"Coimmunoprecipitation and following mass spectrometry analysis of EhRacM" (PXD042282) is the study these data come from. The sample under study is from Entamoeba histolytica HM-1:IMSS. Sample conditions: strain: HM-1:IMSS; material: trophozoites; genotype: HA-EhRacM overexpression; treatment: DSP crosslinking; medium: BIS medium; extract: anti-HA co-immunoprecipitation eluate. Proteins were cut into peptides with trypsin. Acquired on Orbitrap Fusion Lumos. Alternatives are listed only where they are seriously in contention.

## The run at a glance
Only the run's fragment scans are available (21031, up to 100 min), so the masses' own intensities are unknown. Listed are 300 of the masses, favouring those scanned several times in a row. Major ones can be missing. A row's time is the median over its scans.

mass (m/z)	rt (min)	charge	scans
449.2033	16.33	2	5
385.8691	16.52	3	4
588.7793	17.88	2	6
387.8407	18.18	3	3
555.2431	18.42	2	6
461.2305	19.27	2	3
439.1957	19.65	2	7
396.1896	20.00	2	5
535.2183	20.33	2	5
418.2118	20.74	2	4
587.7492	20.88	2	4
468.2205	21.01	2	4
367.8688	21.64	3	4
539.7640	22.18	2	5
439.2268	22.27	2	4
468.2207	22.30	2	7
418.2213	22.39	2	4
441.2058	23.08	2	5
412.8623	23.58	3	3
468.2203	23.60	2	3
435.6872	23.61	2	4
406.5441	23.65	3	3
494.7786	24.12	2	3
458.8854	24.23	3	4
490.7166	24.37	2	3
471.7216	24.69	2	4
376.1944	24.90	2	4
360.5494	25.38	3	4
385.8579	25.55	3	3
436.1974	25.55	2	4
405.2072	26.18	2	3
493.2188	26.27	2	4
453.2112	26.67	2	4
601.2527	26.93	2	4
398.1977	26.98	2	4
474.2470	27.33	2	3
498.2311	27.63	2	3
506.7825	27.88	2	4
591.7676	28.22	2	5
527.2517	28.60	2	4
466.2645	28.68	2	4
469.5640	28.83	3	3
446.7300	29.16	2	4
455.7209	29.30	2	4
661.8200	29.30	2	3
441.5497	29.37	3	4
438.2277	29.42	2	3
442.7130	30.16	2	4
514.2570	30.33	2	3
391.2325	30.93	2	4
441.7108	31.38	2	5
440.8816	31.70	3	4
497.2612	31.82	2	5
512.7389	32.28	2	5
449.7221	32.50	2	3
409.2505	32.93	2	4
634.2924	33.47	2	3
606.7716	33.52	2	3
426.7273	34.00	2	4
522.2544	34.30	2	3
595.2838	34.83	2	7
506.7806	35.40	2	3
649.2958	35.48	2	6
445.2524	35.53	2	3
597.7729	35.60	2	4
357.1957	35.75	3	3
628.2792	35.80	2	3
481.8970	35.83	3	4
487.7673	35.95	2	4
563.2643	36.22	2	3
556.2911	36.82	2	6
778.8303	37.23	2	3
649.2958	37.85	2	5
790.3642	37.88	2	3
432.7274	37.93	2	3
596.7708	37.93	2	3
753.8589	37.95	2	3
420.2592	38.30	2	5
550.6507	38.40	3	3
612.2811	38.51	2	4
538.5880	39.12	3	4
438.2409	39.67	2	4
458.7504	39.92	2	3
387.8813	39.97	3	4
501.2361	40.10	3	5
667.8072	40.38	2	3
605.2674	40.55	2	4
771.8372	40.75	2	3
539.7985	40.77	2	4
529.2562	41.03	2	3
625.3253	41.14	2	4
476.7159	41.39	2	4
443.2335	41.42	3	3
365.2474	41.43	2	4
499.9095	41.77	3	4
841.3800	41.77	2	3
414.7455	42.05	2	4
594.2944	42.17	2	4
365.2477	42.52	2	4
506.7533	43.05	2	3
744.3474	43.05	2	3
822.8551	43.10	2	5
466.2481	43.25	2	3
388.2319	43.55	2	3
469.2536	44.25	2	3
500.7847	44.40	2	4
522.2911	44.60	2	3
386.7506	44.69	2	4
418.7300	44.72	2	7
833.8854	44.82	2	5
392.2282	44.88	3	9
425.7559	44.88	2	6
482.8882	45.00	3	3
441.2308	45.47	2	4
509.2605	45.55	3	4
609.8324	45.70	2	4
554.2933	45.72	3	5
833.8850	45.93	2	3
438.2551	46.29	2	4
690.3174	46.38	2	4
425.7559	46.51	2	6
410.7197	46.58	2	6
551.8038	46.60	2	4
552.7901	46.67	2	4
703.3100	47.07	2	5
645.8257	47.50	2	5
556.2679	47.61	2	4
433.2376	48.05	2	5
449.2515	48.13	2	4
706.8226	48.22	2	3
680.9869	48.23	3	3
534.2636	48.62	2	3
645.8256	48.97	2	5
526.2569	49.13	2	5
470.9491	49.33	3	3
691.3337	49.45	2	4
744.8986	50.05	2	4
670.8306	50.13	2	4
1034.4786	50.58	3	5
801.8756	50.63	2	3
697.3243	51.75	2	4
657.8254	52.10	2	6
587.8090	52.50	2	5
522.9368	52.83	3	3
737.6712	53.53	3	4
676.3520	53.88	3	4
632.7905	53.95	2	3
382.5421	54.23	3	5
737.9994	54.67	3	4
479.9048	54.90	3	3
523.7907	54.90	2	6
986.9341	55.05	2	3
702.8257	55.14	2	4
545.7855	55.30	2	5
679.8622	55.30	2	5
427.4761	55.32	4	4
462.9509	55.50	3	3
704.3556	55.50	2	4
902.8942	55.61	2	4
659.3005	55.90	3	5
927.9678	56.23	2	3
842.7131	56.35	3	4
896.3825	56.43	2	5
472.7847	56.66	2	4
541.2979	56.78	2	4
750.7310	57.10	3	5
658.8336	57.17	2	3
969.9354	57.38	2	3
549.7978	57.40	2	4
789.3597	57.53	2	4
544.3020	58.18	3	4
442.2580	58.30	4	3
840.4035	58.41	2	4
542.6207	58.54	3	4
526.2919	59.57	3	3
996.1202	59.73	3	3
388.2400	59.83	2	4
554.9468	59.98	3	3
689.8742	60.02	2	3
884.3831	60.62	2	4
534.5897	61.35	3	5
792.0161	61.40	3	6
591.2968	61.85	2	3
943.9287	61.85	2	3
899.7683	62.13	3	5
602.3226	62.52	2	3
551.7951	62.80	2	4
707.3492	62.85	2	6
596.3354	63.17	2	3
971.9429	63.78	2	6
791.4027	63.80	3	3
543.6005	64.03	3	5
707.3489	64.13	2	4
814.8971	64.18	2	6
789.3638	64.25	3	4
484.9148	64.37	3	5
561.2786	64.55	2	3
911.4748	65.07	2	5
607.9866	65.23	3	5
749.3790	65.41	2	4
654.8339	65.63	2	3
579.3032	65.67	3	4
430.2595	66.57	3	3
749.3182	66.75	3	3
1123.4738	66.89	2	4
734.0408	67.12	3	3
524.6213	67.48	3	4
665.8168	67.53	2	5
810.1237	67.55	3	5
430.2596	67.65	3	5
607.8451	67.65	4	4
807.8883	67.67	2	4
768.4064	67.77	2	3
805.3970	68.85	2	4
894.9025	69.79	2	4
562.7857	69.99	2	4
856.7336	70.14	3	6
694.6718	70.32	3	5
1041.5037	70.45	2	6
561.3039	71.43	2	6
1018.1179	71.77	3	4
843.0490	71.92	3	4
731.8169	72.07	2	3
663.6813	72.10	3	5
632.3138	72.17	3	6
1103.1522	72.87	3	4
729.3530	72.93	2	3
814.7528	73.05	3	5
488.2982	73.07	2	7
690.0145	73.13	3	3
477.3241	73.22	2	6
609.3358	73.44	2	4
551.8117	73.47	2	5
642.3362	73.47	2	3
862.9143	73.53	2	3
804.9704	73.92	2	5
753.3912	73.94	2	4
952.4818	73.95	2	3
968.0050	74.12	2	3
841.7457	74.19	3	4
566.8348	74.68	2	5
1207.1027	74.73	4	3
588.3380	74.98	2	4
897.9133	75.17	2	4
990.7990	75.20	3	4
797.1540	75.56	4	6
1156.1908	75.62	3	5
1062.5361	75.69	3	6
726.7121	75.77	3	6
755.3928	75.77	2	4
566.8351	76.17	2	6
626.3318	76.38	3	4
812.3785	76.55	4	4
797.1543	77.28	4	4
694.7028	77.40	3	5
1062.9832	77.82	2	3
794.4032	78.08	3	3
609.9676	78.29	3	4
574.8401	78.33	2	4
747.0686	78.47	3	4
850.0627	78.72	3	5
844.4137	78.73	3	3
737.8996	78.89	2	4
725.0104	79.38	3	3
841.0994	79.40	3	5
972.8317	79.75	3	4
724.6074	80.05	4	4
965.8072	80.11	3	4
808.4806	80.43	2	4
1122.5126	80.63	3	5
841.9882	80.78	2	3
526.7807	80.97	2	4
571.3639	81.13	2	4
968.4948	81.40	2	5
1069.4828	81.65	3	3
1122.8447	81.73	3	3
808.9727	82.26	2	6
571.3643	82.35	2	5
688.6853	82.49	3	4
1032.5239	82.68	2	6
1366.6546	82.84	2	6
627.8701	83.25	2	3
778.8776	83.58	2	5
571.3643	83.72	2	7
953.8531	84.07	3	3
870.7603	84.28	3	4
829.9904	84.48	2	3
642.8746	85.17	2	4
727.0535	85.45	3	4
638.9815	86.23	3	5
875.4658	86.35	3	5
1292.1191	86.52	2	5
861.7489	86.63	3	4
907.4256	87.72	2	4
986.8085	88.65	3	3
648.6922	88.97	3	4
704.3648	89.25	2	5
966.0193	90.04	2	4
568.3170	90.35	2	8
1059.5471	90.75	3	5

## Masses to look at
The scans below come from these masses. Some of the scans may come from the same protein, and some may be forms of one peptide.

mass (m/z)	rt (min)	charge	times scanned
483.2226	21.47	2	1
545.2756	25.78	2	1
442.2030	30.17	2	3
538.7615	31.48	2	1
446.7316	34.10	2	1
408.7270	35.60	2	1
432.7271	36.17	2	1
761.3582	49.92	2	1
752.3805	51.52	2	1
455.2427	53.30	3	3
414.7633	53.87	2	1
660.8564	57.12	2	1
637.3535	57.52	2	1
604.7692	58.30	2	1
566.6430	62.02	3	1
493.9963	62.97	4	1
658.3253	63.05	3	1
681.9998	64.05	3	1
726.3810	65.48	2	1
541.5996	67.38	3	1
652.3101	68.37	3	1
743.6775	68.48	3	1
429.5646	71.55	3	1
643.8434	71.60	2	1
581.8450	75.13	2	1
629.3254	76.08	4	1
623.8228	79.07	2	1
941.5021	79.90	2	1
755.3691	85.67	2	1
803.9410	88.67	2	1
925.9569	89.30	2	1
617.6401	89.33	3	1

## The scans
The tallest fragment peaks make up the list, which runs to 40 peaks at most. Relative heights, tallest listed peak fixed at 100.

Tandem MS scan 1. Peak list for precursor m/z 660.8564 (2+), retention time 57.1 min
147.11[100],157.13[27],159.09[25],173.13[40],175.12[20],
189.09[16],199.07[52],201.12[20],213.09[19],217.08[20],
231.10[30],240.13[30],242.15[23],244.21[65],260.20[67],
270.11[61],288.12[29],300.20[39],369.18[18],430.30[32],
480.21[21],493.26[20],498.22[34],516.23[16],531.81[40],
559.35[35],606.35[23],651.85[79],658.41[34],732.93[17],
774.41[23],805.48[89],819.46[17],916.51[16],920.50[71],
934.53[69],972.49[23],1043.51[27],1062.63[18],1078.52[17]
Best hit: DTAITNVLSTSAK - 0.95
Source protein: Variant sh3 domain containing protein (EHI_148050, C4LSX5)
Interpreted peaks: 147.11 [y1] | 189.09 [a2] | 199.07 [b2-H2O] | 201.12 [y2-NH3] | 217.08 [b2] | 270.11 [b3-H2O] | 288.12 [b3] | 493.26 [y5] | 606.35 [y6] | 651.85 [precursor-H2O^2+] | 819.46 [y8] | 920.50 [y9]
Probable second peptide in the scan: EEKEFVEGILK, charge 2, m/z 660.86; its peaks: 260.20 [y2] | 430.30 [y4] | 516.23 [b4] | 559.35 [y5] | 658.41 [y6] | 805.48 [y7] | 934.53 [y8]

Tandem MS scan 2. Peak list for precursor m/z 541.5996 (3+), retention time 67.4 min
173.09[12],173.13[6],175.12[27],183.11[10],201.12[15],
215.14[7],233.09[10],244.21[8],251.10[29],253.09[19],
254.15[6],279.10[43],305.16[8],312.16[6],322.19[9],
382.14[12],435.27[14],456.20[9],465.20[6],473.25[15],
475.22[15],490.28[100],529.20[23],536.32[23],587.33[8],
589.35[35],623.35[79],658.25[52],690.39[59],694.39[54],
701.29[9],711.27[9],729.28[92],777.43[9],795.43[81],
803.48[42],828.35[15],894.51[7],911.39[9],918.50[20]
Best hit: HDEFEAVTASTIFR - 0.99
Source protein: GOLD domain-containing protein (EHI_023070, A0A8U0WPA9)
Interpreted peaks: 173.09 [internal TA] | 173.13 [internal VT-CO] | 175.12 [y1] | 183.11 [internal VT-H2O] | 201.12 [internal VT] | 215.14 [internal TI] | 253.09 [b2] | 305.16 [y2-NH3] | 322.19 [y2] | 382.14 [b3] | 435.27 [y3] | 456.20 [b8-H2O^2+] | 465.20 [b8^2+] | 529.20 [b4] | 536.32 [y4] | 623.35 [y5] | 658.25 [b5] | 694.39 [y6] | 701.29 [a6] | 711.27 [b6-H2O] | 729.28 [b6] | 777.43 [y7-H2O] | 795.43 [y7] | 828.35 [b7] | 894.51 [y8] | 911.39 [b8-H2O]

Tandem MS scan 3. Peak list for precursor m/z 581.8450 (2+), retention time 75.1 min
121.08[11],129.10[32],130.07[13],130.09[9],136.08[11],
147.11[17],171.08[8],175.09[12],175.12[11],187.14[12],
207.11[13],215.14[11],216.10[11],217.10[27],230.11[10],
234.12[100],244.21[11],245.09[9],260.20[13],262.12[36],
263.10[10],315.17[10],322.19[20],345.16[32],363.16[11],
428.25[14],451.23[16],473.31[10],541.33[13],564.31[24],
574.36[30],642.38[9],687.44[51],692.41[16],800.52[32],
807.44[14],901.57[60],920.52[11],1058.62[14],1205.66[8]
Best hit: NFTILTNVLK - 0.99
Source protein: Ras-GAP domain-containing protein (EHI_067870, C4LTY3)
Interpreted peaks: 129.10 [y1-H2O] | 130.09 [y1-NH3] | 147.11 [y1] | 187.14 [internal TI-CO] | 215.14 [internal TI] | 234.12 [a2] | 245.09 [b2-NH3] | 260.20 [y2] | 262.12 [b2] | 315.17 [internal TNV] | 345.16 [b3-H2O] | 363.16 [b3] | 428.25 [internal LTNV] | 473.31 [y4] | 574.36 [y5] | 687.44 [y6] | 800.52 [y7] | 901.57 [y8]
Probable second peptide in the scan: QSFDAFDGNHDGILDKLEFR, charge 4, m/z 581.78; its peaks: 175.12 [y1] | 216.10 [b2] | 322.19 [y2] | 451.23 [y3] | 564.31 [y4] | 692.41 [y5] | 807.44 [y6] | 920.52 [y7] | 1205.66 [y10]

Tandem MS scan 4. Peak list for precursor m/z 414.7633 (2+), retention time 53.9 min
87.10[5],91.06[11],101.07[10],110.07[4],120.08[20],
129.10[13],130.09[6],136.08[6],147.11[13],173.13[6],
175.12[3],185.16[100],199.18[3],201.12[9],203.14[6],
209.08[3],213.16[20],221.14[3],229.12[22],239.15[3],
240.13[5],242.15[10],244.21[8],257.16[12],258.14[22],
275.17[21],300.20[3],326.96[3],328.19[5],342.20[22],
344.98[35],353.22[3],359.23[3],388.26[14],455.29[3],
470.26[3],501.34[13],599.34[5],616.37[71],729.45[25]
Best hit: VIDLIQK - 0.99
Source protein: Protein kinase domain containing protein (EHI_048230, C4M4B4)
Interpreted peaks: 101.07 [immonium Q] | 129.10 [y1-H2O] | 130.09 [y1-NH3] | 147.11 [y1] | 185.16 [a2] | 201.12 [internal ID-CO] | 213.16 [b2] | 229.12 [internal ID] | 242.15 [internal IQ] | 257.16 [y2-H2O] | 258.14 [y2-NH3] | 275.17 [y2] | 328.19 [b3] | 342.20 [internal IDL] | 388.26 [y3] | 455.29 [internal IDLI] | 470.26 [internal DLIQ] | 501.34 [y4] | 599.34 [y5-NH3] | 616.37 [y5] | 729.45 [y6]

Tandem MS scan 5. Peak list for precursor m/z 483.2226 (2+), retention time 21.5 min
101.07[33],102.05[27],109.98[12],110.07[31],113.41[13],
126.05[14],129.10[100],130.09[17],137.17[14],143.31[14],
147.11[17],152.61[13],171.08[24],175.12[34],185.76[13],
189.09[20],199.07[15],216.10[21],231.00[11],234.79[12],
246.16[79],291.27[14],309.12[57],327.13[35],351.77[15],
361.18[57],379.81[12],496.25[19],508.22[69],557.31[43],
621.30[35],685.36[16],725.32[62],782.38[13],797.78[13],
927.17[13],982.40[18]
Best hit: ESQLM[Oxidation]DAR - 0.95
Source protein: Ras-GAP domain-containing protein (EHI_067870, C4LTY3)
Interpreted peaks: 101.07 [immonium Q] | 102.05 [a1] | 175.12 [y1] | 189.09 [a2] | 199.07 [b2-H2O] | 246.16 [y2] | 327.13 [b3-H2O] | 361.18 [y3] | 508.22 [y4] | 557.31 [y5-CH4SO] | 621.30 [y5] | 685.36 [y6-CH4SO]

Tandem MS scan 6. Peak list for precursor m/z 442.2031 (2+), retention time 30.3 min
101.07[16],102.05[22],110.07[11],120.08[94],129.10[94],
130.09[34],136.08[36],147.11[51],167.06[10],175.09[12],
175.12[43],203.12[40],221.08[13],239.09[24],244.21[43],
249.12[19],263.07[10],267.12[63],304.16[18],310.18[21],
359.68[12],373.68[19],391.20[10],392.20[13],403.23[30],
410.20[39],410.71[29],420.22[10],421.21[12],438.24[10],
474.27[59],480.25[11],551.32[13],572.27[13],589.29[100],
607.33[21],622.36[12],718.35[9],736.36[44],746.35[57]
Best hit: M[Oxidation]FGIEDR - 0.65
Source protein: Leucine rich repeat protein, BspA family (EHI_105370, C4M141), if the peptide is right
Interpreted peaks: 102.05 [immonium E] | 120.08 [immonium F] | 175.12 [y1] | 267.12 [a2] | 359.68 [y6-H2O^2+] | 410.20 [precursor-CH4SO^2+] | 572.27 [y5-NH3] | 589.29 [y5] | 718.35 [y6-H2O] | 736.36 [y6]

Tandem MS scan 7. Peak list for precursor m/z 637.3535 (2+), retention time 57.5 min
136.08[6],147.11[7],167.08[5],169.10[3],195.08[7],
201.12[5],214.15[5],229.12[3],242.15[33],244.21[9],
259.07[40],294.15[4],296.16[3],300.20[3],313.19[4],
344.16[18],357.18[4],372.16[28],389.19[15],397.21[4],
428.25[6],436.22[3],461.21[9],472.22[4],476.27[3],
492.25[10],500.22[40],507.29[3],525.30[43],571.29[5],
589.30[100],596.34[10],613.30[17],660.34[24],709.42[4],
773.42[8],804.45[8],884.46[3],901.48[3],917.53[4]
Best hit: LDQITNLSLEK - 0.90
Source protein: Ras-GAP domain-containing protein (EHI_067870, C4LTY3)
Interpreted peaks: 147.11 [y1] | 201.12 [a2] | 229.12 [b2] | 357.18 [b3] | 476.27 [y4] | 804.45 [y7] | 917.53 [y8]

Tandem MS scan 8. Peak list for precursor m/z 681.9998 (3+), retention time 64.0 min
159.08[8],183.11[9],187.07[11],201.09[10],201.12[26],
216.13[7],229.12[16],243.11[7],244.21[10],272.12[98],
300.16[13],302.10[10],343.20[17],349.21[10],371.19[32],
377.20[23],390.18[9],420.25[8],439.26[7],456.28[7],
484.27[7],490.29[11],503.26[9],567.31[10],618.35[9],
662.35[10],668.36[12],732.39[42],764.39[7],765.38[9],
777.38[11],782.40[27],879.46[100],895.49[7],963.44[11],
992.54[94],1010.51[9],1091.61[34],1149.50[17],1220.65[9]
Best hit: SKFDAIDADADINTFATTK - 0.99
Source protein: Variant sh3 domain containing protein (EHI_148050, C4LSX5)
Interpreted peaks: 216.13 [b2] | 349.21 [y3] | 420.25 [y4] | 567.31 [y5] | 662.35 [b6] | 668.36 [y6] | 764.39 [y7-H2O] | 765.38 [y7-NH3] | 777.38 [b7] | 782.40 [y7] | 895.49 [y8] | 963.44 [b9] | 1010.51 [y9] | 1149.50 [b11]
Probable second peptide in the scan: AAEVLFNQLTEK, charge 2, m/z 681.87; its peaks: 272.12 [b3] | 371.19 [b4] | 377.20 [y3] | 484.27 [b5] | 490.29 [y4] | 618.35 [y5] | 732.39 [y6] | 879.46 [y7] | 992.54 [y8] | 1091.61 [y9] | 1220.65 [y10]

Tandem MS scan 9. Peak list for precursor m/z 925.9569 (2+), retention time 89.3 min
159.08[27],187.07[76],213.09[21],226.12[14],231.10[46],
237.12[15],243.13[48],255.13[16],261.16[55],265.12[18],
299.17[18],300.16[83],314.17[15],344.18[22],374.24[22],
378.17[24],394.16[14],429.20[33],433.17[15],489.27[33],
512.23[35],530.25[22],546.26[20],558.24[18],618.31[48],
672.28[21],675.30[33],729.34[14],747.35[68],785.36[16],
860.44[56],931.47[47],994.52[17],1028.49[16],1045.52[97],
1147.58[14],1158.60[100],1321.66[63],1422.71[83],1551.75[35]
Best hit: DALETYLNALEEDINK - 0.99
Source protein: Variant sh3 domain containing protein (EHI_148050, C4LSX5)
Interpreted peaks: 159.08 [a2] | 187.07 [b2] | 213.09 [internal ET-H2O] | 231.10 [internal ET] | 237.12 [internal TY-CO] | 243.13 [internal LE] | 261.16 [y2] | 265.12 [internal TY] | 299.17 [internal LNA] | 300.16 [b3] | 314.17 [internal ALE] | 344.18 [internal LET] | 374.24 [y3] | 394.16 [internal ETY] | 429.20 [b4] | 489.27 [y4] | 512.23 [b5-H2O] | 530.25 [b5] | 618.31 [y5] | 675.30 [b6-H2O] | 729.34 [y6-H2O] | 747.35 [y6] | 860.44 [y7] | 931.47 [y8] | 1028.49 [y9-NH3] | 1045.52 [y9] | 1158.60 [y10] | 1321.66 [y11] | 1422.71 [y12] | 1551.75 [y13]

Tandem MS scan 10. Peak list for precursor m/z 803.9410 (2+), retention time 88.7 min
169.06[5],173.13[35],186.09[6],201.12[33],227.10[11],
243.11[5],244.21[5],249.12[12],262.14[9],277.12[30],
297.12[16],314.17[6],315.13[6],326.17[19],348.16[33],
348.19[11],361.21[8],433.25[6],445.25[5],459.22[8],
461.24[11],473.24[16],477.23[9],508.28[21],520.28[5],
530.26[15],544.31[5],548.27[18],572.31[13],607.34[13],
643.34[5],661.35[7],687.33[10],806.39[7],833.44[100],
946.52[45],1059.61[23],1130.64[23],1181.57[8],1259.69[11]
Best hit: SLFEAIIPEVFVDK - 0.99
Source protein: Ras-GAP domain-containing protein (EHI_067870, C4LTY3)
Interpreted peaks: 173.13 [a2] | 201.12 [b2] | 227.10 [internal PE] | 249.12 [internal FE-CO] | 262.14 [y2] | 277.12 [internal FE] | 314.17 [internal EAI] | 326.17 [internal PEV] | 348.16 [internal FEA] | 348.19 [b3] | 361.21 [y3] | 459.22 [b4-H2O] | 461.24 [internal LFEA] | 473.24 [internal PEVF] | 477.23 [b4] | 508.28 [y4] | 520.28 [a5] | 530.26 [b5-H2O] | 548.27 [b5] | 572.31 [internal PEVFV] | 607.34 [y5] | 643.34 [b6-H2O] | 661.35 [b6] | 687.33 [internal PEVFVD] | 833.44 [y7] | 946.52 [y8] | 1059.61 [y9] | 1130.64 [y10] | 1259.69 [y11]

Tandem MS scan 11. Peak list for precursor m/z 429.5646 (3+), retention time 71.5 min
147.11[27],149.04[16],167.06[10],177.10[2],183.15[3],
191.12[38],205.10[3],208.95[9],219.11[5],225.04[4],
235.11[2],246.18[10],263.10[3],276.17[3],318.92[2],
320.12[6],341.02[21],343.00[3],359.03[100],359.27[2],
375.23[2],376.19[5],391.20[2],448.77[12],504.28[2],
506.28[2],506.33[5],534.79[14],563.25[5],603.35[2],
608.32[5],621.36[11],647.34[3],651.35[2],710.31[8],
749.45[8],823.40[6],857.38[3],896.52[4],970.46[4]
Best hit: AFGDFKDFLVK - 0.99
Source protein: Variant sh3 domain containing protein (EHI_148050, C4LSX5)
Interpreted peaks: 147.11 [y1] | 191.12 [a2] | 219.11 [b2] | 246.18 [y2] | 320.12 [internal FGD] | 359.27 [y3] | 375.23 [y6^2+] | 376.19 [internal DFL] | 391.20 [internal DFK] | 448.77 [y7^2+] | 504.28 [internal KDFL] | 506.28 [y8^2+] | 506.33 [y4] | 534.79 [y9^2+] | 603.35 [y5-H2O] | 608.32 [y10^2+] | 621.36 [y5] | 749.45 [y6] | 896.52 [y7]

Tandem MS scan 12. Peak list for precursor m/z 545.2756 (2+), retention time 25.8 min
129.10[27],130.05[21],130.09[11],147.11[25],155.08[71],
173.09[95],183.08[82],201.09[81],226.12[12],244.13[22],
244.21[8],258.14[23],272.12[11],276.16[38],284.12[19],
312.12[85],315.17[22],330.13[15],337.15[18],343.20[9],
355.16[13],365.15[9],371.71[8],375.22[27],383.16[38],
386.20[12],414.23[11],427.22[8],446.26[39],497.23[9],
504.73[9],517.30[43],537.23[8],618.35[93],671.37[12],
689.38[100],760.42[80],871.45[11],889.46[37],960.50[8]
Best hit: EAEAATAAVEK - 0.99
Source protein: Variant sh3 domain containing protein (EHI_148050, C4LSX5)
Interpreted peaks: 129.10 [y1-H2O] | 130.09 [y1-NH3] | 147.11 [y1] | 173.09 [a2] | 183.08 [b2-H2O] | 201.09 [b2] | 226.12 [internal AAT-H2O] | 244.13 [internal AAT] | 258.14 [y2-H2O] | 272.12 [internal AEA] | 276.16 [y2] | 312.12 [b3-H2O] | 315.17 [internal AATA] | 330.13 [b3] | 343.20 [internal TAAV] | 371.71 [y8-H2O^2+] | 375.22 [y3] | 383.16 [b4-H2O] | 446.26 [y4] | 517.30 [y5] | 618.35 [y6] | 671.37 [y7-H2O] | 689.38 [y7] | 760.42 [y8] | 871.45 [y9-H2O] | 889.46 [y9] | 960.50 [y10]

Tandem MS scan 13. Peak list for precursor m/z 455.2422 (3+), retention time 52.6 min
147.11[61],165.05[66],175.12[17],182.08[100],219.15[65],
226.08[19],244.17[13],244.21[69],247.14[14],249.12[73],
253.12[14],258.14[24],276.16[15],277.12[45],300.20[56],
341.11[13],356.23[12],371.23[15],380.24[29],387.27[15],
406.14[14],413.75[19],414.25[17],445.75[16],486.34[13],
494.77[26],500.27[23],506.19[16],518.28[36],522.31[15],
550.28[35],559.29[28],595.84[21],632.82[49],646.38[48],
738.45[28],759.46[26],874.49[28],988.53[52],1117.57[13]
Best hit: VFENDIKELEK - 0.99
Source protein: Variant sh3 domain containing protein (EHI_148050, C4LSX5)
Interpreted peaks: 147.11 [y1] | 219.15 [a2] | 247.14 [b2] | 249.12 [internal FE-CO] | 258.14 [y2-H2O] | 276.16 [y2] | 277.12 [internal FE] | 371.23 [y3-H2O] | 380.24 [y6^2+] | 494.77 [y8^2+] | 500.27 [y4-H2O] | 506.19 [internal FEND] | 518.28 [y4] | 550.28 [y9-H2O^2+] | 559.29 [y9^2+] | 632.82 [y10^2+] | 646.38 [y5] | 759.46 [y6] | 874.49 [y7] | 988.53 [y8] | 1117.57 [y9]

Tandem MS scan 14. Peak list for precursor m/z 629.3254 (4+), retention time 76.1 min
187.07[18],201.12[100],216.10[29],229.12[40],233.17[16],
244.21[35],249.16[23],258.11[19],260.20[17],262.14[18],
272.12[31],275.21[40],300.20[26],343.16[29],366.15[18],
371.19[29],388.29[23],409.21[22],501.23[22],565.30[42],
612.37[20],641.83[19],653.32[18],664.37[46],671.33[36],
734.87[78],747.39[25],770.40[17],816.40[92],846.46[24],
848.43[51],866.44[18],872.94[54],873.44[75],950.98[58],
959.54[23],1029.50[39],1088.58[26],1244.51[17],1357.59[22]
Best hit: SAGVDAIGVLYGEGHELVEDDIKK - 0.99
Source protein: Haloacid dehalogenase-like hydrolase domain-containing protein (EHI_193490, C4M4V1)
Interpreted peaks: 187.07 [internal DA] | 201.12 [internal VE-CO] | 216.10 [b3] | 229.12 [internal VE] | 272.12 [internal GVD] | 275.21 [y2] | 343.16 [internal AGVD] | 388.29 [y3] | 501.23 [b6] | 641.83 [y11^2+] | 653.32 [b8-H2O] | 671.33 [b8] | 734.87 [y13^2+] | 747.39 [y6] | 770.40 [b9] | 816.40 [y14^2+] | 846.46 [y7] | 872.94 [y15^2+] | 873.44 [y15^2+ iso1] | 950.98 [y17^2+] | 959.54 [y8] | 1088.58 [y9]

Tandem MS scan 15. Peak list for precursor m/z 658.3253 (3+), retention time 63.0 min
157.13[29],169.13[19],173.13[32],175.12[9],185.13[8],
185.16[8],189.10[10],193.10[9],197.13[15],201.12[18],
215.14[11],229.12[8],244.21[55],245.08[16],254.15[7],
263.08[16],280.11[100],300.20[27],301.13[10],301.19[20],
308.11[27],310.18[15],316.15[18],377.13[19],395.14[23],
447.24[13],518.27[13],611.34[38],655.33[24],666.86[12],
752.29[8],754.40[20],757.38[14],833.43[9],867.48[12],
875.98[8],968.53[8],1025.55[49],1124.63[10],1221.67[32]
Best hit: C[Carbamidomethyl]FSIDEPVGTLVHAHYK - 0.99
Source protein: GOLD domain-containing protein (EHI_023070, A0A8U0WPA9)
Interpreted peaks: 169.13 [internal PV-CO] | 173.13 [internal SI-CO] | 197.13 [internal PV] | 201.12 [internal SI] | 215.14 [internal TL] | 229.12 [internal ID] | 245.08 [internal DE] | 254.15 [internal PVG] | 280.11 [a2] | 301.13 [internal HY] | 308.11 [b2] | 310.18 [y2] | 316.15 [internal SID] | 377.13 [b3-H2O] | 395.14 [b3] | 447.24 [y3] | 518.27 [y4] | 611.34 [y11^2+] | 655.33 [y5] | 666.86 [y12-H2O^2+] | 752.29 [b6] | 754.40 [y6] | 833.43 [y15^2+] | 867.48 [y7] | 968.53 [y8] | 1025.55 [y9] | 1124.63 [y10] | 1221.67 [y11]

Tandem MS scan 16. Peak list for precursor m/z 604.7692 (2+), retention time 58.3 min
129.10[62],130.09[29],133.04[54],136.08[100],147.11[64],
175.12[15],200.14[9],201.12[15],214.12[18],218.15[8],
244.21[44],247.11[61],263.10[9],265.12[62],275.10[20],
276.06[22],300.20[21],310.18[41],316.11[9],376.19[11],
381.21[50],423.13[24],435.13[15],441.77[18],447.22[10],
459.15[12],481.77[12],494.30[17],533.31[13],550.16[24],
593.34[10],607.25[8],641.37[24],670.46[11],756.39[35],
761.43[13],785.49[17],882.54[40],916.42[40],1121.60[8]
Best hit: EYC[Carbamidomethyl]DFIAYK - 0.99
Source protein: Haloacid dehalogenase-like hydrolase domain-containing protein (EHI_153750, C4LSF5)
Interpreted peaks: 129.10 [y1-H2O] | 130.09 [y1-NH3] | 133.04 [immonium C(cam)] | 136.08 [immonium Y] | 147.11 [y1] | 263.10 [internal DF] | 265.12 [a2] | 275.10 [b2-H2O] | 276.06 [internal C[Carbamidomethyl]D] | 310.18 [y2] | 376.19 [internal DFI] | 381.21 [y3] | 423.13 [internal C[Carbamidomethyl]DF] | 435.13 [b3-H2O] | 447.22 [internal DFIA] | 494.30 [y4] | 550.16 [b4-H2O] | 641.37 [y5] | 756.39 [y6] | 916.42 [y7]

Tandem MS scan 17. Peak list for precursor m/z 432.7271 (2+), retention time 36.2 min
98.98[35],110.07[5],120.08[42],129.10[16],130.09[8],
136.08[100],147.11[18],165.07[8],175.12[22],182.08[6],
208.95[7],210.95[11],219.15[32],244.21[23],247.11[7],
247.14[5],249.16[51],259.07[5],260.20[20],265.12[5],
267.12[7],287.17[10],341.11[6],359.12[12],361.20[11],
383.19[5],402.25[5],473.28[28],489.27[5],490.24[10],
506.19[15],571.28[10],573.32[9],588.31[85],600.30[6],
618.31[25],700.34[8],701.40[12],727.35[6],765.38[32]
Against scan 13, this peptide measures about 499.27 Da lighter. Recurring here: scan 13's b2 and y1. Shifted by that mass, divided by the ion's charge: that scan's y6 to 260.20 (y2 here), y8 to 489.27 (y4 here), y9 to 618.31 (y5 here), y10^2+ to 383.19 (y6^2+ here).
Best hit: VFENDIK - 0.99
Source protein: Variant sh3 domain containing protein (EHI_148050, C4LSX5)
Interpreted peaks: 120.08 [immonium F] | 129.10 [y1-H2O] | 130.09 [y1-NH3] | 147.11 [y1] | 219.15 [a2] | 247.14 [b2] | 260.20 [y2] | 341.11 [internal END-H2O] | 359.12 [internal END] | 383.19 [y6^2+] | 489.27 [y4] | 506.19 [internal FEND] | 600.30 [y5-H2O] | 618.31 [y5] | 765.38 [y6]

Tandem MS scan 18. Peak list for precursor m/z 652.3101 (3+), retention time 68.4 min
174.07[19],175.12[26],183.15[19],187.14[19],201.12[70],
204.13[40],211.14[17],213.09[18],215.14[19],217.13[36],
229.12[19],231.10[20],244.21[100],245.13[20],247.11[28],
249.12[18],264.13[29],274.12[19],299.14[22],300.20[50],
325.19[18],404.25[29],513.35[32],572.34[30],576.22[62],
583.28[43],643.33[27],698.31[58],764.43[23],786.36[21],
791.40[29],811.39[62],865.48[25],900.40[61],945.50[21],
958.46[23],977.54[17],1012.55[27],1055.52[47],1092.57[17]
Best hit: HGYM[Oxidation]APLNPFIDSSFSR - 0.99
Source protein: Ras-GAP domain-containing protein (EHI_067870, C4LTY3)
Interpreted peaks: 175.12 [y1] | 325.19 [internal PLN] | 576.22 [b5] | 583.28 [y5] | 698.31 [y6] | 786.36 [b7] | 811.39 [y7] | 900.40 [b8] | 958.46 [y8] | 1055.52 [y9]

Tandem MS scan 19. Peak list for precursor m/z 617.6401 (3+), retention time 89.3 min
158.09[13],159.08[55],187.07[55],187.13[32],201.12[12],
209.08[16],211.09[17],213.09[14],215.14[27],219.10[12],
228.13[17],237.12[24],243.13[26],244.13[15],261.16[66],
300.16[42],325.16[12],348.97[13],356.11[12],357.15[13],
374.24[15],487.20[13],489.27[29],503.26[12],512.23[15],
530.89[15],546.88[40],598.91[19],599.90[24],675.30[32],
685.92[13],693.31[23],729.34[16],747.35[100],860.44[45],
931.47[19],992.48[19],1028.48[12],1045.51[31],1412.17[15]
Same neutral mass as scan 9, in a different charge state and at about the same time. Recurring here: that scan's b3, y2, y3, y4, y6, y7, y8 and y9.
Best hit: DALETYLNALEEDINK - 0.99
Source protein: Variant sh3 domain containing protein (EHI_148050, C4LSX5)
Interpreted peaks: 159.08 [a2] | 187.07 [b2] | 215.14 [internal LE-CO] | 228.13 [internal LN] | 243.13 [internal LE] | 244.13 [y2-NH3] | 261.16 [y2] | 300.16 [b3] | 374.24 [y3] | 487.20 [internal LEED] | 489.27 [y4] | 512.23 [b5-H2O] | 675.30 [b6-H2O] | 693.31 [b6] | 729.34 [y6-H2O] | 747.35 [y6] | 860.44 [y7] | 931.47 [y8] | 1045.51 [y9]

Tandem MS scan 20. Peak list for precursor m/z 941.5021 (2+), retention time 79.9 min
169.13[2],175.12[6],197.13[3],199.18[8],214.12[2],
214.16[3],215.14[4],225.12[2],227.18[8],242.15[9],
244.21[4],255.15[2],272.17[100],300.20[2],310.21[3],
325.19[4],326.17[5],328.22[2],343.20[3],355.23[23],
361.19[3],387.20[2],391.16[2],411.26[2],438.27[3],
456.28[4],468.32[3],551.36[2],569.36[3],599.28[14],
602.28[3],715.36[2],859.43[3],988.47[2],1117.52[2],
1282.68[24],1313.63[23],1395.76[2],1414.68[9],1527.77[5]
Best hit: LLQITPVEEFIPDDPR - 0.99
Source protein: Meiotic recombination repair protein (EHI_164070, C4MBP0)
Interpreted peaks: 169.13 [internal PV-CO] | 175.12 [y1] | 197.13 [internal PV] | 199.18 [a2] | 214.16 [internal LQ-CO] | 215.14 [internal IT] | 227.18 [b2] | 242.15 [internal LQ] | 255.15 [y2-NH3] | 272.17 [y2] | 325.19 [internal QIT-H2O] | 326.17 [internal PVE] | 343.20 [internal QIT] | 355.23 [b3] | 387.20 [y3] | 411.26 [internal ITPV] | 456.28 [internal LQIT] | 468.32 [b4] | 551.36 [b5-H2O] | 569.36 [b5] | 599.28 [y5] | 602.28 [internal PVEEF] | 715.36 [internal PVEEFI] | 859.43 [y7] | 988.47 [y8] | 1117.52 [y9] | 1313.63 [y11] | 1414.68 [y12] | 1527.77 [y13]

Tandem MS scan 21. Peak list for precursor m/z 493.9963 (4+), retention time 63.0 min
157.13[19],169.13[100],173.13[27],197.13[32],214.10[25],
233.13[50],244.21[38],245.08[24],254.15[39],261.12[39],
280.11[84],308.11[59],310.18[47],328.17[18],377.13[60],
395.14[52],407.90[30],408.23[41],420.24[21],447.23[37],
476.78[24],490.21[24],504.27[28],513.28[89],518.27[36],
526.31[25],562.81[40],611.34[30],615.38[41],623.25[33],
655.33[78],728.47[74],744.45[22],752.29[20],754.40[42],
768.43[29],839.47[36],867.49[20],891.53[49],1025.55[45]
The same neutral mass as scan 15, in a different charge state and at about the same time. Shared peaks include that scan's y2, y3, y4, y5, y6, y7, y9 and y11^2+.
Best hit: C[Carbamidomethyl]FSIDEPVGTLVHAHYK - 0.99
Source protein: GOLD domain-containing protein (EHI_023070, A0A8U0WPA9)
Interpreted peaks: 169.13 [internal PV-CO] | 197.13 [internal PV] | 245.08 [internal DE] | 254.15 [internal PVG] | 280.11 [a2] | 308.11 [b2] | 310.18 [y2] | 328.17 [y5^2+] | 377.13 [b3-H2O] | 395.14 [b3] | 407.90 [y11^3+] | 408.23 [y11^3+ iso1] | 447.23 [y3] | 490.21 [b4-H2O] | 504.27 [y9-H2O^2+] | 513.28 [y9^2+] | 518.27 [y4] | 562.81 [y10^2+] | 611.34 [y11^2+] | 623.25 [b5] | 655.33 [y5] | 752.29 [b6] | 754.40 [y6] | 867.49 [y7] | 1025.55 [y9]

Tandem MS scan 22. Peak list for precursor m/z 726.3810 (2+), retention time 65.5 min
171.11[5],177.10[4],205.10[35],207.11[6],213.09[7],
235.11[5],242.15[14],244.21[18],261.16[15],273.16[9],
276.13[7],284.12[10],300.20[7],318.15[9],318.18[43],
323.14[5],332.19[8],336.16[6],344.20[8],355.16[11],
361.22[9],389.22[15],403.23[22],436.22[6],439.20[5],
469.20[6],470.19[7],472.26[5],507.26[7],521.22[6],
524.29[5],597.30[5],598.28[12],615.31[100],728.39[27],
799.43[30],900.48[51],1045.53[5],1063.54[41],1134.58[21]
Best hit: FGLAYTALPDAANK - 0.99
Source protein: Variant sh3 domain containing protein (EHI_148050, C4LSX5)
Interpreted peaks: 171.11 [internal GL] | 177.10 [a2] | 205.10 [b2] | 207.11 [internal AY-CO] | 213.09 [internal PD] | 235.11 [internal AY] | 242.15 [internal GLA] | 261.16 [y2] | 284.12 [internal PDA] | 318.15 [internal AYT-H2O] | 318.18 [b3] | 332.19 [y3] | 336.16 [internal AYT] | 355.16 [internal PDAA] | 361.22 [a4] | 389.22 [b4] | 403.23 [y4] | 469.20 [internal PDAAN] | 597.30 [y6-H2O] | 598.28 [y6-NH3] | 615.31 [y6] | 728.39 [y7] | 799.43 [y8] | 900.48 [y9] | 1045.53 [y10-H2O] | 1063.54 [y10] | 1134.58 [y11]

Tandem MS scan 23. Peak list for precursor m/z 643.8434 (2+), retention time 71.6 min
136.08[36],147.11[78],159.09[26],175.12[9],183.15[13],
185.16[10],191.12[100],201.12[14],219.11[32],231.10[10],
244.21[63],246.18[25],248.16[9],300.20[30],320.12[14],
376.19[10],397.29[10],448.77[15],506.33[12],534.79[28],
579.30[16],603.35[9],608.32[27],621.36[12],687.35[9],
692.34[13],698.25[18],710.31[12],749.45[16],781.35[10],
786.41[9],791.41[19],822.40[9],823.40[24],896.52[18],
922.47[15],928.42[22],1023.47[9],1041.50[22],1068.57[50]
Same neutral mass as scan 11, at another charge and at about the same time. The peaks in common include that scan's y2, y4, y5, y6, y7, y7^2+, y9^2+ and y10^2+.
Best hit: AFGDFKDFLVK - 0.99
Source protein: Variant sh3 domain containing protein (EHI_148050, C4LSX5)
Interpreted peaks: 147.11 [y1] | 191.12 [a2] | 219.11 [b2] | 246.18 [y2] | 320.12 [internal FGD] | 376.19 [internal DFL] | 448.77 [y7^2+] | 506.33 [y4] | 534.79 [y9^2+] | 603.35 [y5-H2O] | 608.32 [y10^2+] | 621.36 [y5] | 749.45 [y6] | 781.35 [b7] | 896.52 [y7] | 928.42 [b8] | 1041.50 [b9] | 1068.57 [y9]
Probable second peptide in the scan: KWFTEVLSNGWTETTK, charge 3, m/z 642.99; its peaks: 248.16 [y2] | 579.30 [y5] | 692.34 [b5] | 791.41 [b6] | 822.40 [y7] | 1023.47 [y9]

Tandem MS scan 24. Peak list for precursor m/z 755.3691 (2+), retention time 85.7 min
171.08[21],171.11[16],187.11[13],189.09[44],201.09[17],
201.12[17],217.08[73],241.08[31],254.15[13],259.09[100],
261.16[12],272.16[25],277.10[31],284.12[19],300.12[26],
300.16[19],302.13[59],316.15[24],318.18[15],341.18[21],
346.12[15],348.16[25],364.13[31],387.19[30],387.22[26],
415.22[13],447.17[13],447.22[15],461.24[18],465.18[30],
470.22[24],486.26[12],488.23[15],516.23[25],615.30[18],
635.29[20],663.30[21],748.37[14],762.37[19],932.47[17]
Best hit: VSDIAEFIGLTSEE - 0.99
Source protein: Haloacid dehalogenase-like hydrolase domain-containing protein (EHI_153750, C4LSF5)
Interpreted peaks: 171.08 [internal TS-H2O] | 171.11 [internal IG] | 187.11 [b2] | 189.09 [internal TS] | 201.09 [internal AE] | 217.08 [internal SE] | 254.15 [internal GLT-H2O] | 259.09 [y2-H2O] | 261.16 [internal FI] | 272.16 [internal GLT] | 277.10 [y2] | 284.12 [b3-H2O] | 300.16 [internal DIA] | 302.13 [b3] | 316.15 [internal SDI] | 318.18 [internal FIG] | 346.12 [y3-H2O] | 348.16 [internal AEF] | 364.13 [y3] | 387.19 [internal SDIA] | 387.22 [a4] | 415.22 [b4] | 447.17 [y4-H2O] | 447.22 [internal EFIG] | 461.24 [internal IAEF] | 465.18 [y4] | 486.26 [b5] | 615.30 [b6] | 635.29 [y6] | 748.37 [y7] | 762.37 [b7] | 932.47 [b9]

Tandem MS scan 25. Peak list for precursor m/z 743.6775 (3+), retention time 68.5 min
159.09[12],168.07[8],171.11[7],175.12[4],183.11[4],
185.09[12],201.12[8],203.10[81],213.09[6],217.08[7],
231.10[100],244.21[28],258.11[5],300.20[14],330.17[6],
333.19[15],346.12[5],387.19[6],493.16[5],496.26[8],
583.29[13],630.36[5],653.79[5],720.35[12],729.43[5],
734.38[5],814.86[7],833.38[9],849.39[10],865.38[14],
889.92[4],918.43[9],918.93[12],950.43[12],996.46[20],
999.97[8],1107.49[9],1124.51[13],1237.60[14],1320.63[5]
Best hit: TEVGLTDEM[Oxidation]LQFEHSYWK - 0.99
Source protein: Haloacid dehalogenase-like hydrolase domain-containing protein (EHI_153750, C4LSF5)
Interpreted peaks: 159.09 [immonium W] | 171.11 [internal GL] | 203.10 [a2] | 213.09 [b2-H2O] | 217.08 [internal TD] | 231.10 [b2] | 330.17 [b3] | 333.19 [y2] | 346.12 [internal TDE] | 387.19 [b4] | 493.16 [internal TDEM[Oxidation]] | 496.26 [y3] | 583.29 [y4] | 720.35 [y5] | 814.86 [y12^2+] | 833.38 [y13-CH4SO^2+] | 849.39 [y6] | 865.38 [y13^2+] | 918.43 [y15-CH4SO^2+] | 918.93 [y15-CH4SO^2+ iso1] | 950.43 [y15^2+] | 996.46 [y7] | 999.97 [y16^2+] | 1107.49 [y8-NH3] | 1124.51 [y8] | 1237.60 [y9] | 1320.63 [y10-CH4SO]

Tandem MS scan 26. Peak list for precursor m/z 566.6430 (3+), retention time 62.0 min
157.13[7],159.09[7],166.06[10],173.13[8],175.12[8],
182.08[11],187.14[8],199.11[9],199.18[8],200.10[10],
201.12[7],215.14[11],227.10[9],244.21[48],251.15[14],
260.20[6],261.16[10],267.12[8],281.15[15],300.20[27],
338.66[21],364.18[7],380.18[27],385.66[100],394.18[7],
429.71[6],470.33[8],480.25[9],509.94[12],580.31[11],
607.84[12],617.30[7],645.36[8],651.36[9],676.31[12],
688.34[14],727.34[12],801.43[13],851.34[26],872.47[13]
Best hit: LGPESPENEFKPLLK - 0.90
Source protein: Cysteine protease (EHI_141400, B1N2R5)
Interpreted peaks: 187.14 [y3^2+] | 260.20 [y2] | 470.33 [y4] | 509.94 [y13^3+] | 607.84 [y10^2+] | 651.36 [y11^2+]

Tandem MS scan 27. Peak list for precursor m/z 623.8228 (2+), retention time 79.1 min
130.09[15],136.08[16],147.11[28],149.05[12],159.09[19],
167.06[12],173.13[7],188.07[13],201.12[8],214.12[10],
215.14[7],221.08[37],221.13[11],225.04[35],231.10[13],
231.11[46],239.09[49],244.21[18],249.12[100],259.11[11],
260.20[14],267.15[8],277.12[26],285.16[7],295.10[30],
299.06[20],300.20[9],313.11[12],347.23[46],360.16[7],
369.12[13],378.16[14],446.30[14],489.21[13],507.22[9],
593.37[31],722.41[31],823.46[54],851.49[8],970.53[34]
Best hit: EFFTEFVSLK - 0.99
Source protein: Ras-GAP domain-containing protein (EHI_067870, C4LTY3)
Interpreted peaks: 130.09 [y1-NH3] | 147.11 [y1] | 173.13 [internal SL-CO] | 201.12 [internal SL] | 231.10 [internal TE] | 249.12 [a2] | 259.11 [b2-H2O] | 260.20 [y2] | 277.12 [b2] | 347.23 [y3] | 360.16 [internal FTE-H2O] | 378.16 [internal FTE] | 446.30 [y4] | 507.22 [b4-H2O] | 593.37 [y5] | 722.41 [y6] | 823.46 [y7] | 970.53 [y8]

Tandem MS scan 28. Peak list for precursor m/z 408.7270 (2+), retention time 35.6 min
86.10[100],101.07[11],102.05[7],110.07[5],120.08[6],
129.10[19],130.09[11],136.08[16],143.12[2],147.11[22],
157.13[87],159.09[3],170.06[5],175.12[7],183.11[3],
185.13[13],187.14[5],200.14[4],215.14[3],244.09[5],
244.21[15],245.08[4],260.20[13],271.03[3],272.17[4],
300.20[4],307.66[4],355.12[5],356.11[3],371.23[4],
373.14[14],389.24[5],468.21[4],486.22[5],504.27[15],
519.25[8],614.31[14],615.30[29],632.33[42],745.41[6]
Best hit: ALQDEIK - 0.98
Source protein: GOLD domain-containing protein (EHI_023070, A0A8U0WPA9)
Interpreted peaks: 86.10 [immonium L/I] | 101.07 [immonium Q] | 102.05 [immonium E] | 129.10 [y1-H2O] | 130.09 [y1-NH3] | 147.11 [y1] | 157.13 [a2] | 185.13 [b2] | 244.09 [internal QD] | 245.08 [internal DE] | 260.20 [y2] | 307.66 [y5-H2O^2+] | 355.12 [internal QDE-H2O] | 371.23 [y3-H2O] | 373.14 [internal QDE] | 389.24 [y3] | 486.22 [internal LQDE] | 504.27 [y4] | 614.31 [y5-H2O] | 615.30 [y5-NH3] | 632.33 [y5] | 745.41 [y6]

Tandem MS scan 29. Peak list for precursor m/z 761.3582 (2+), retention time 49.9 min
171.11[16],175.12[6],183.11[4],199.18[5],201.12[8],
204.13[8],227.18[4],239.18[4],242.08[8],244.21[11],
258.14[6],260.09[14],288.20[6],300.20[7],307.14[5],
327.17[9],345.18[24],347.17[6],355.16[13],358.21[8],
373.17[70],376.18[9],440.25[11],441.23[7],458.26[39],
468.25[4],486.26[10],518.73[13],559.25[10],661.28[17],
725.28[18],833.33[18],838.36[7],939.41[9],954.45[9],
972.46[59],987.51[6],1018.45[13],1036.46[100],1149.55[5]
Best hit: IGSSC[Carbamidomethyl]FYLC[Carbamidomethyl]SSLK - 0.25
Source protein: Leucine rich repeat protein, BspA family (EHI_105370, C4M141), if the peptide is right
Interpreted peaks: 171.11 [b2] | 258.14 [b3] | 327.17 [b4-H2O] | 345.18 [b4]

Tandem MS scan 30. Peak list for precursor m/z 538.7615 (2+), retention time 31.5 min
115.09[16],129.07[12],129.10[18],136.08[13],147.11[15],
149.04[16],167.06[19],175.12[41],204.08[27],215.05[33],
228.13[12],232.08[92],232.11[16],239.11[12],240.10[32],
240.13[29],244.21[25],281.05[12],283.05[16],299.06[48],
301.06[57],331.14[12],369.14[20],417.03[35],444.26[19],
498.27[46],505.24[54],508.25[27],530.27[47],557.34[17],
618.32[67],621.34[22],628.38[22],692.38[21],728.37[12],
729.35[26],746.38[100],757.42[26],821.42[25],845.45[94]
Best hit: AC[Carbamidomethyl]VQLTNDR - 0.99
Source protein: Variant sh3 domain containing protein (EHI_148050, C4LSX5)
Interpreted peaks: 175.12 [y1] | 204.08 [a2] | 228.13 [internal VQ] | 232.08 [b2] | 331.14 [b3] | 505.24 [y4] | 618.32 [y5] | 728.37 [y6-H2O] | 729.35 [y6-NH3] | 746.38 [y6] | 845.45 [y7]

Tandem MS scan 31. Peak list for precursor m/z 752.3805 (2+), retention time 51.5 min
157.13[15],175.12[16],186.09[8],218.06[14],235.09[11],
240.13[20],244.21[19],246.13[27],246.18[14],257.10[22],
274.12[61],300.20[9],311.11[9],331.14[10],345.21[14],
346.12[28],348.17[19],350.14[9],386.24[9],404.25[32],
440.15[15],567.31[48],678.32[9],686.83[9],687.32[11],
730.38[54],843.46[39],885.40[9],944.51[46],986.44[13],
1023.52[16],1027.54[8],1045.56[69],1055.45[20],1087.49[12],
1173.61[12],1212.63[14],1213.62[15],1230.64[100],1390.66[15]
Best hit: IC[Carbamidomethyl]GQTTLYYGTVK - 0.99
Source protein: Variant sh3 domain containing protein (EHI_148050, C4LSX5)
Interpreted peaks: 186.09 [internal GQ] | 218.06 [internal C[Carbamidomethyl]G] | 246.13 [a2] | 246.18 [y2] | 274.12 [b2] | 331.14 [b3] | 346.12 [internal C[Carbamidomethyl]GQ] | 386.24 [y4-H2O] | 404.25 [y4] | 567.31 [y5] | 686.83 [y12-H2O^2+] | 687.32 [y12-NH3^2+] | 730.38 [y6] | 843.46 [y7] | 944.51 [y8] | 1027.54 [y9-H2O] | 1045.56 [y9] | 1173.61 [y10] | 1212.63 [y11-H2O] | 1213.62 [y11-NH3] | 1230.64 [y11] | 1390.66 [y12]

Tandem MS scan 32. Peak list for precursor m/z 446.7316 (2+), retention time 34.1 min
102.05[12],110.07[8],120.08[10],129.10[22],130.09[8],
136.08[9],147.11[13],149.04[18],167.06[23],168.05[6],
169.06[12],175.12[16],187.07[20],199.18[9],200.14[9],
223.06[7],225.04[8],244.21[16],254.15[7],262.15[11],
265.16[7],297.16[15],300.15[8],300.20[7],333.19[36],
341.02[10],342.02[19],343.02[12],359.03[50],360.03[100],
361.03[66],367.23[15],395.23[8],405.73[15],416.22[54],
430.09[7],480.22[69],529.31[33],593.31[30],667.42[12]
Best hit: EGLIM[Oxidation]ASR - 0.99
Source protein: Haloacid dehalogenase-like hydrolase domain-containing protein (EHI_153750, C4LSF5)
Interpreted peaks: 102.05 [a1] | 169.06 [b2-H2O] | 175.12 [y1] | 187.07 [b2] | 262.15 [y2] | 265.16 [y5-CH4SO^2+] | 297.16 [y5^2+] | 300.15 [b3] | 333.19 [y3] | 395.23 [b4-H2O] | 416.22 [y4-CH4SO] | 480.22 [y4] | 529.31 [y5-CH4SO] | 593.31 [y5]

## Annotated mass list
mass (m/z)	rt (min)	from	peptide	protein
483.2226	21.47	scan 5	ESQLM[Oxidation]DAR	Ras-GAP domain-containing protein (C4LTY3)
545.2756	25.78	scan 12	EAEAATAAVEK	Variant sh3 domain containing protein (C4LSX5)
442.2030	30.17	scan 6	M[Oxidation]FGIEDR (uncertain)	Leucine rich repeat protein, BspA family (C4M141), if the peptide is right
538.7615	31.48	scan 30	AC[Carbamidomethyl]VQLTNDR	Variant sh3 domain containing protein (C4LSX5)
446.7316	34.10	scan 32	EGLIM[Oxidation]ASR	Haloacid dehalogenase-like hydrolase domain-containing protein (C4LSF5)
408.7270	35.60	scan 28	ALQDEIK	GOLD domain-containing protein (A0A8U0WPA9)
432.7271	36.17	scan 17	VFENDIK	Variant sh3 domain containing protein (C4LSX5)
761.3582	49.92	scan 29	IGSSC[Carbamidomethyl]FYLC[Carbamidomethyl]SSLK (only a guess)	Leucine rich repeat protein, BspA family (C4M141), if the peptide is right
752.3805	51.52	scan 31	IC[Carbamidomethyl]GQTTLYYGTVK	Variant sh3 domain containing protein (C4LSX5)
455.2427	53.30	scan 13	VFENDIKELEK	Variant sh3 domain containing protein (C4LSX5)
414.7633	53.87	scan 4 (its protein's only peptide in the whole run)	VIDLIQK	Protein kinase domain containing protein (C4M4B4) (rests on one peptide)
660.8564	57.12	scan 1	DTAITNVLSTSAK	Variant sh3 domain containing protein (C4LSX5)
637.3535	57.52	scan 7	LDQITNLSLEK	Ras-GAP domain-containing protein (C4LTY3)
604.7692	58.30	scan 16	EYC[Carbamidomethyl]DFIAYK	Haloacid dehalogenase-like hydrolase domain-containing protein (C4LSF5)
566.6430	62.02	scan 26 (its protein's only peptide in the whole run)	LGPESPENEFKPLLK	Cysteine protease (B1N2R5) (rests on one peptide)
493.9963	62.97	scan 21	C[Carbamidomethyl]FSIDEPVGTLVHAHYK	GOLD domain-containing protein (A0A8U0WPA9)
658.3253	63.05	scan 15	C[Carbamidomethyl]FSIDEPVGTLVHAHYK	GOLD domain-containing protein (A0A8U0WPA9)
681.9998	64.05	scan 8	SKFDAIDADADINTFATTK	Variant sh3 domain containing protein (C4LSX5)
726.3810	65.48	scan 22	FGLAYTALPDAANK	Variant sh3 domain containing protein (C4LSX5)
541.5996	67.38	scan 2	HDEFEAVTASTIFR	GOLD domain-containing protein (A0A8U0WPA9)
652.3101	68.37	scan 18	HGYM[Oxidation]APLNPFIDSSFSR	Ras-GAP domain-containing protein (C4LTY3)
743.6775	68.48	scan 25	TEVGLTDEM[Oxidation]LQFEHSYWK	Haloacid dehalogenase-like hydrolase domain-containing protein (C4LSF5)
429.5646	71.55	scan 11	AFGDFKDFLVK	Variant sh3 domain containing protein (C4LSX5)
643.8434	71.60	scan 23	AFGDFKDFLVK	Variant sh3 domain containing protein (C4LSX5)
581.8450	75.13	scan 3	NFTILTNVLK	Ras-GAP domain-containing protein (C4LTY3)
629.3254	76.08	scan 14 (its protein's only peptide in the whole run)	SAGVDAIGVLYGEGHELVEDDIKK	Haloacid dehalogenase-like hydrolase domain-containing protein (C4M4V1) (rests on one peptide)
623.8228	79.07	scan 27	EFFTEFVSLK	Ras-GAP domain-containing protein (C4LTY3)
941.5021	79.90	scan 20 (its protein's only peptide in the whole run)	LLQITPVEEFIPDDPR	Meiotic recombination repair protein (C4MBP0) (rests on one peptide)
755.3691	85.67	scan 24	VSDIAEFIGLTSEE	Haloacid dehalogenase-like hydrolase domain-containing protein (C4LSF5)
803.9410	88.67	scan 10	SLFEAIIPEVFVDK	Ras-GAP domain-containing protein (C4LTY3)
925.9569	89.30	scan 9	DALETYLNALEEDINK	Variant sh3 domain containing protein (C4LSX5)
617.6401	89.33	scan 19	DALETYLNALEEDINK	Variant sh3 domain containing protein (C4LSX5)

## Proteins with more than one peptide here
- Scans 1, 8, 9, 11, 12, 13, 17, 19, 22, 23, 30 and 31: 10 peptides of Variant sh3 domain containing protein (EHI_148050, C4LSX5). These scans cover residues 24-34, 58-110, 146-156, 191-199, 233-246 and 253-271 of its 393 residues.
- Scans 2, 15, 21 and 28: 3 peptides of GOLD domain-containing protein (EHI_023070, A0A8U0WPA9). These scans cover residues 33-49, 158-164 and 170-183 of its 216 residues.
- Scans 3, 5, 7, 10, 18 and 27: 6 peptides of Ras-GAP domain-containing protein (EHI_067870, C4LTY3). These scans cover residues 214-227, 230-239, 345-354, 367-383, 404-411 and 884-894 of its 1127 residues.
- Scans 16, 24, 25 and 32: 4 peptides of Haloacid dehalogenase-like hydrolase domain-containing protein (EHI_153750, C4LSF5). These scans cover residues 60-77, 174-181 and 205-227 of its 227 residues.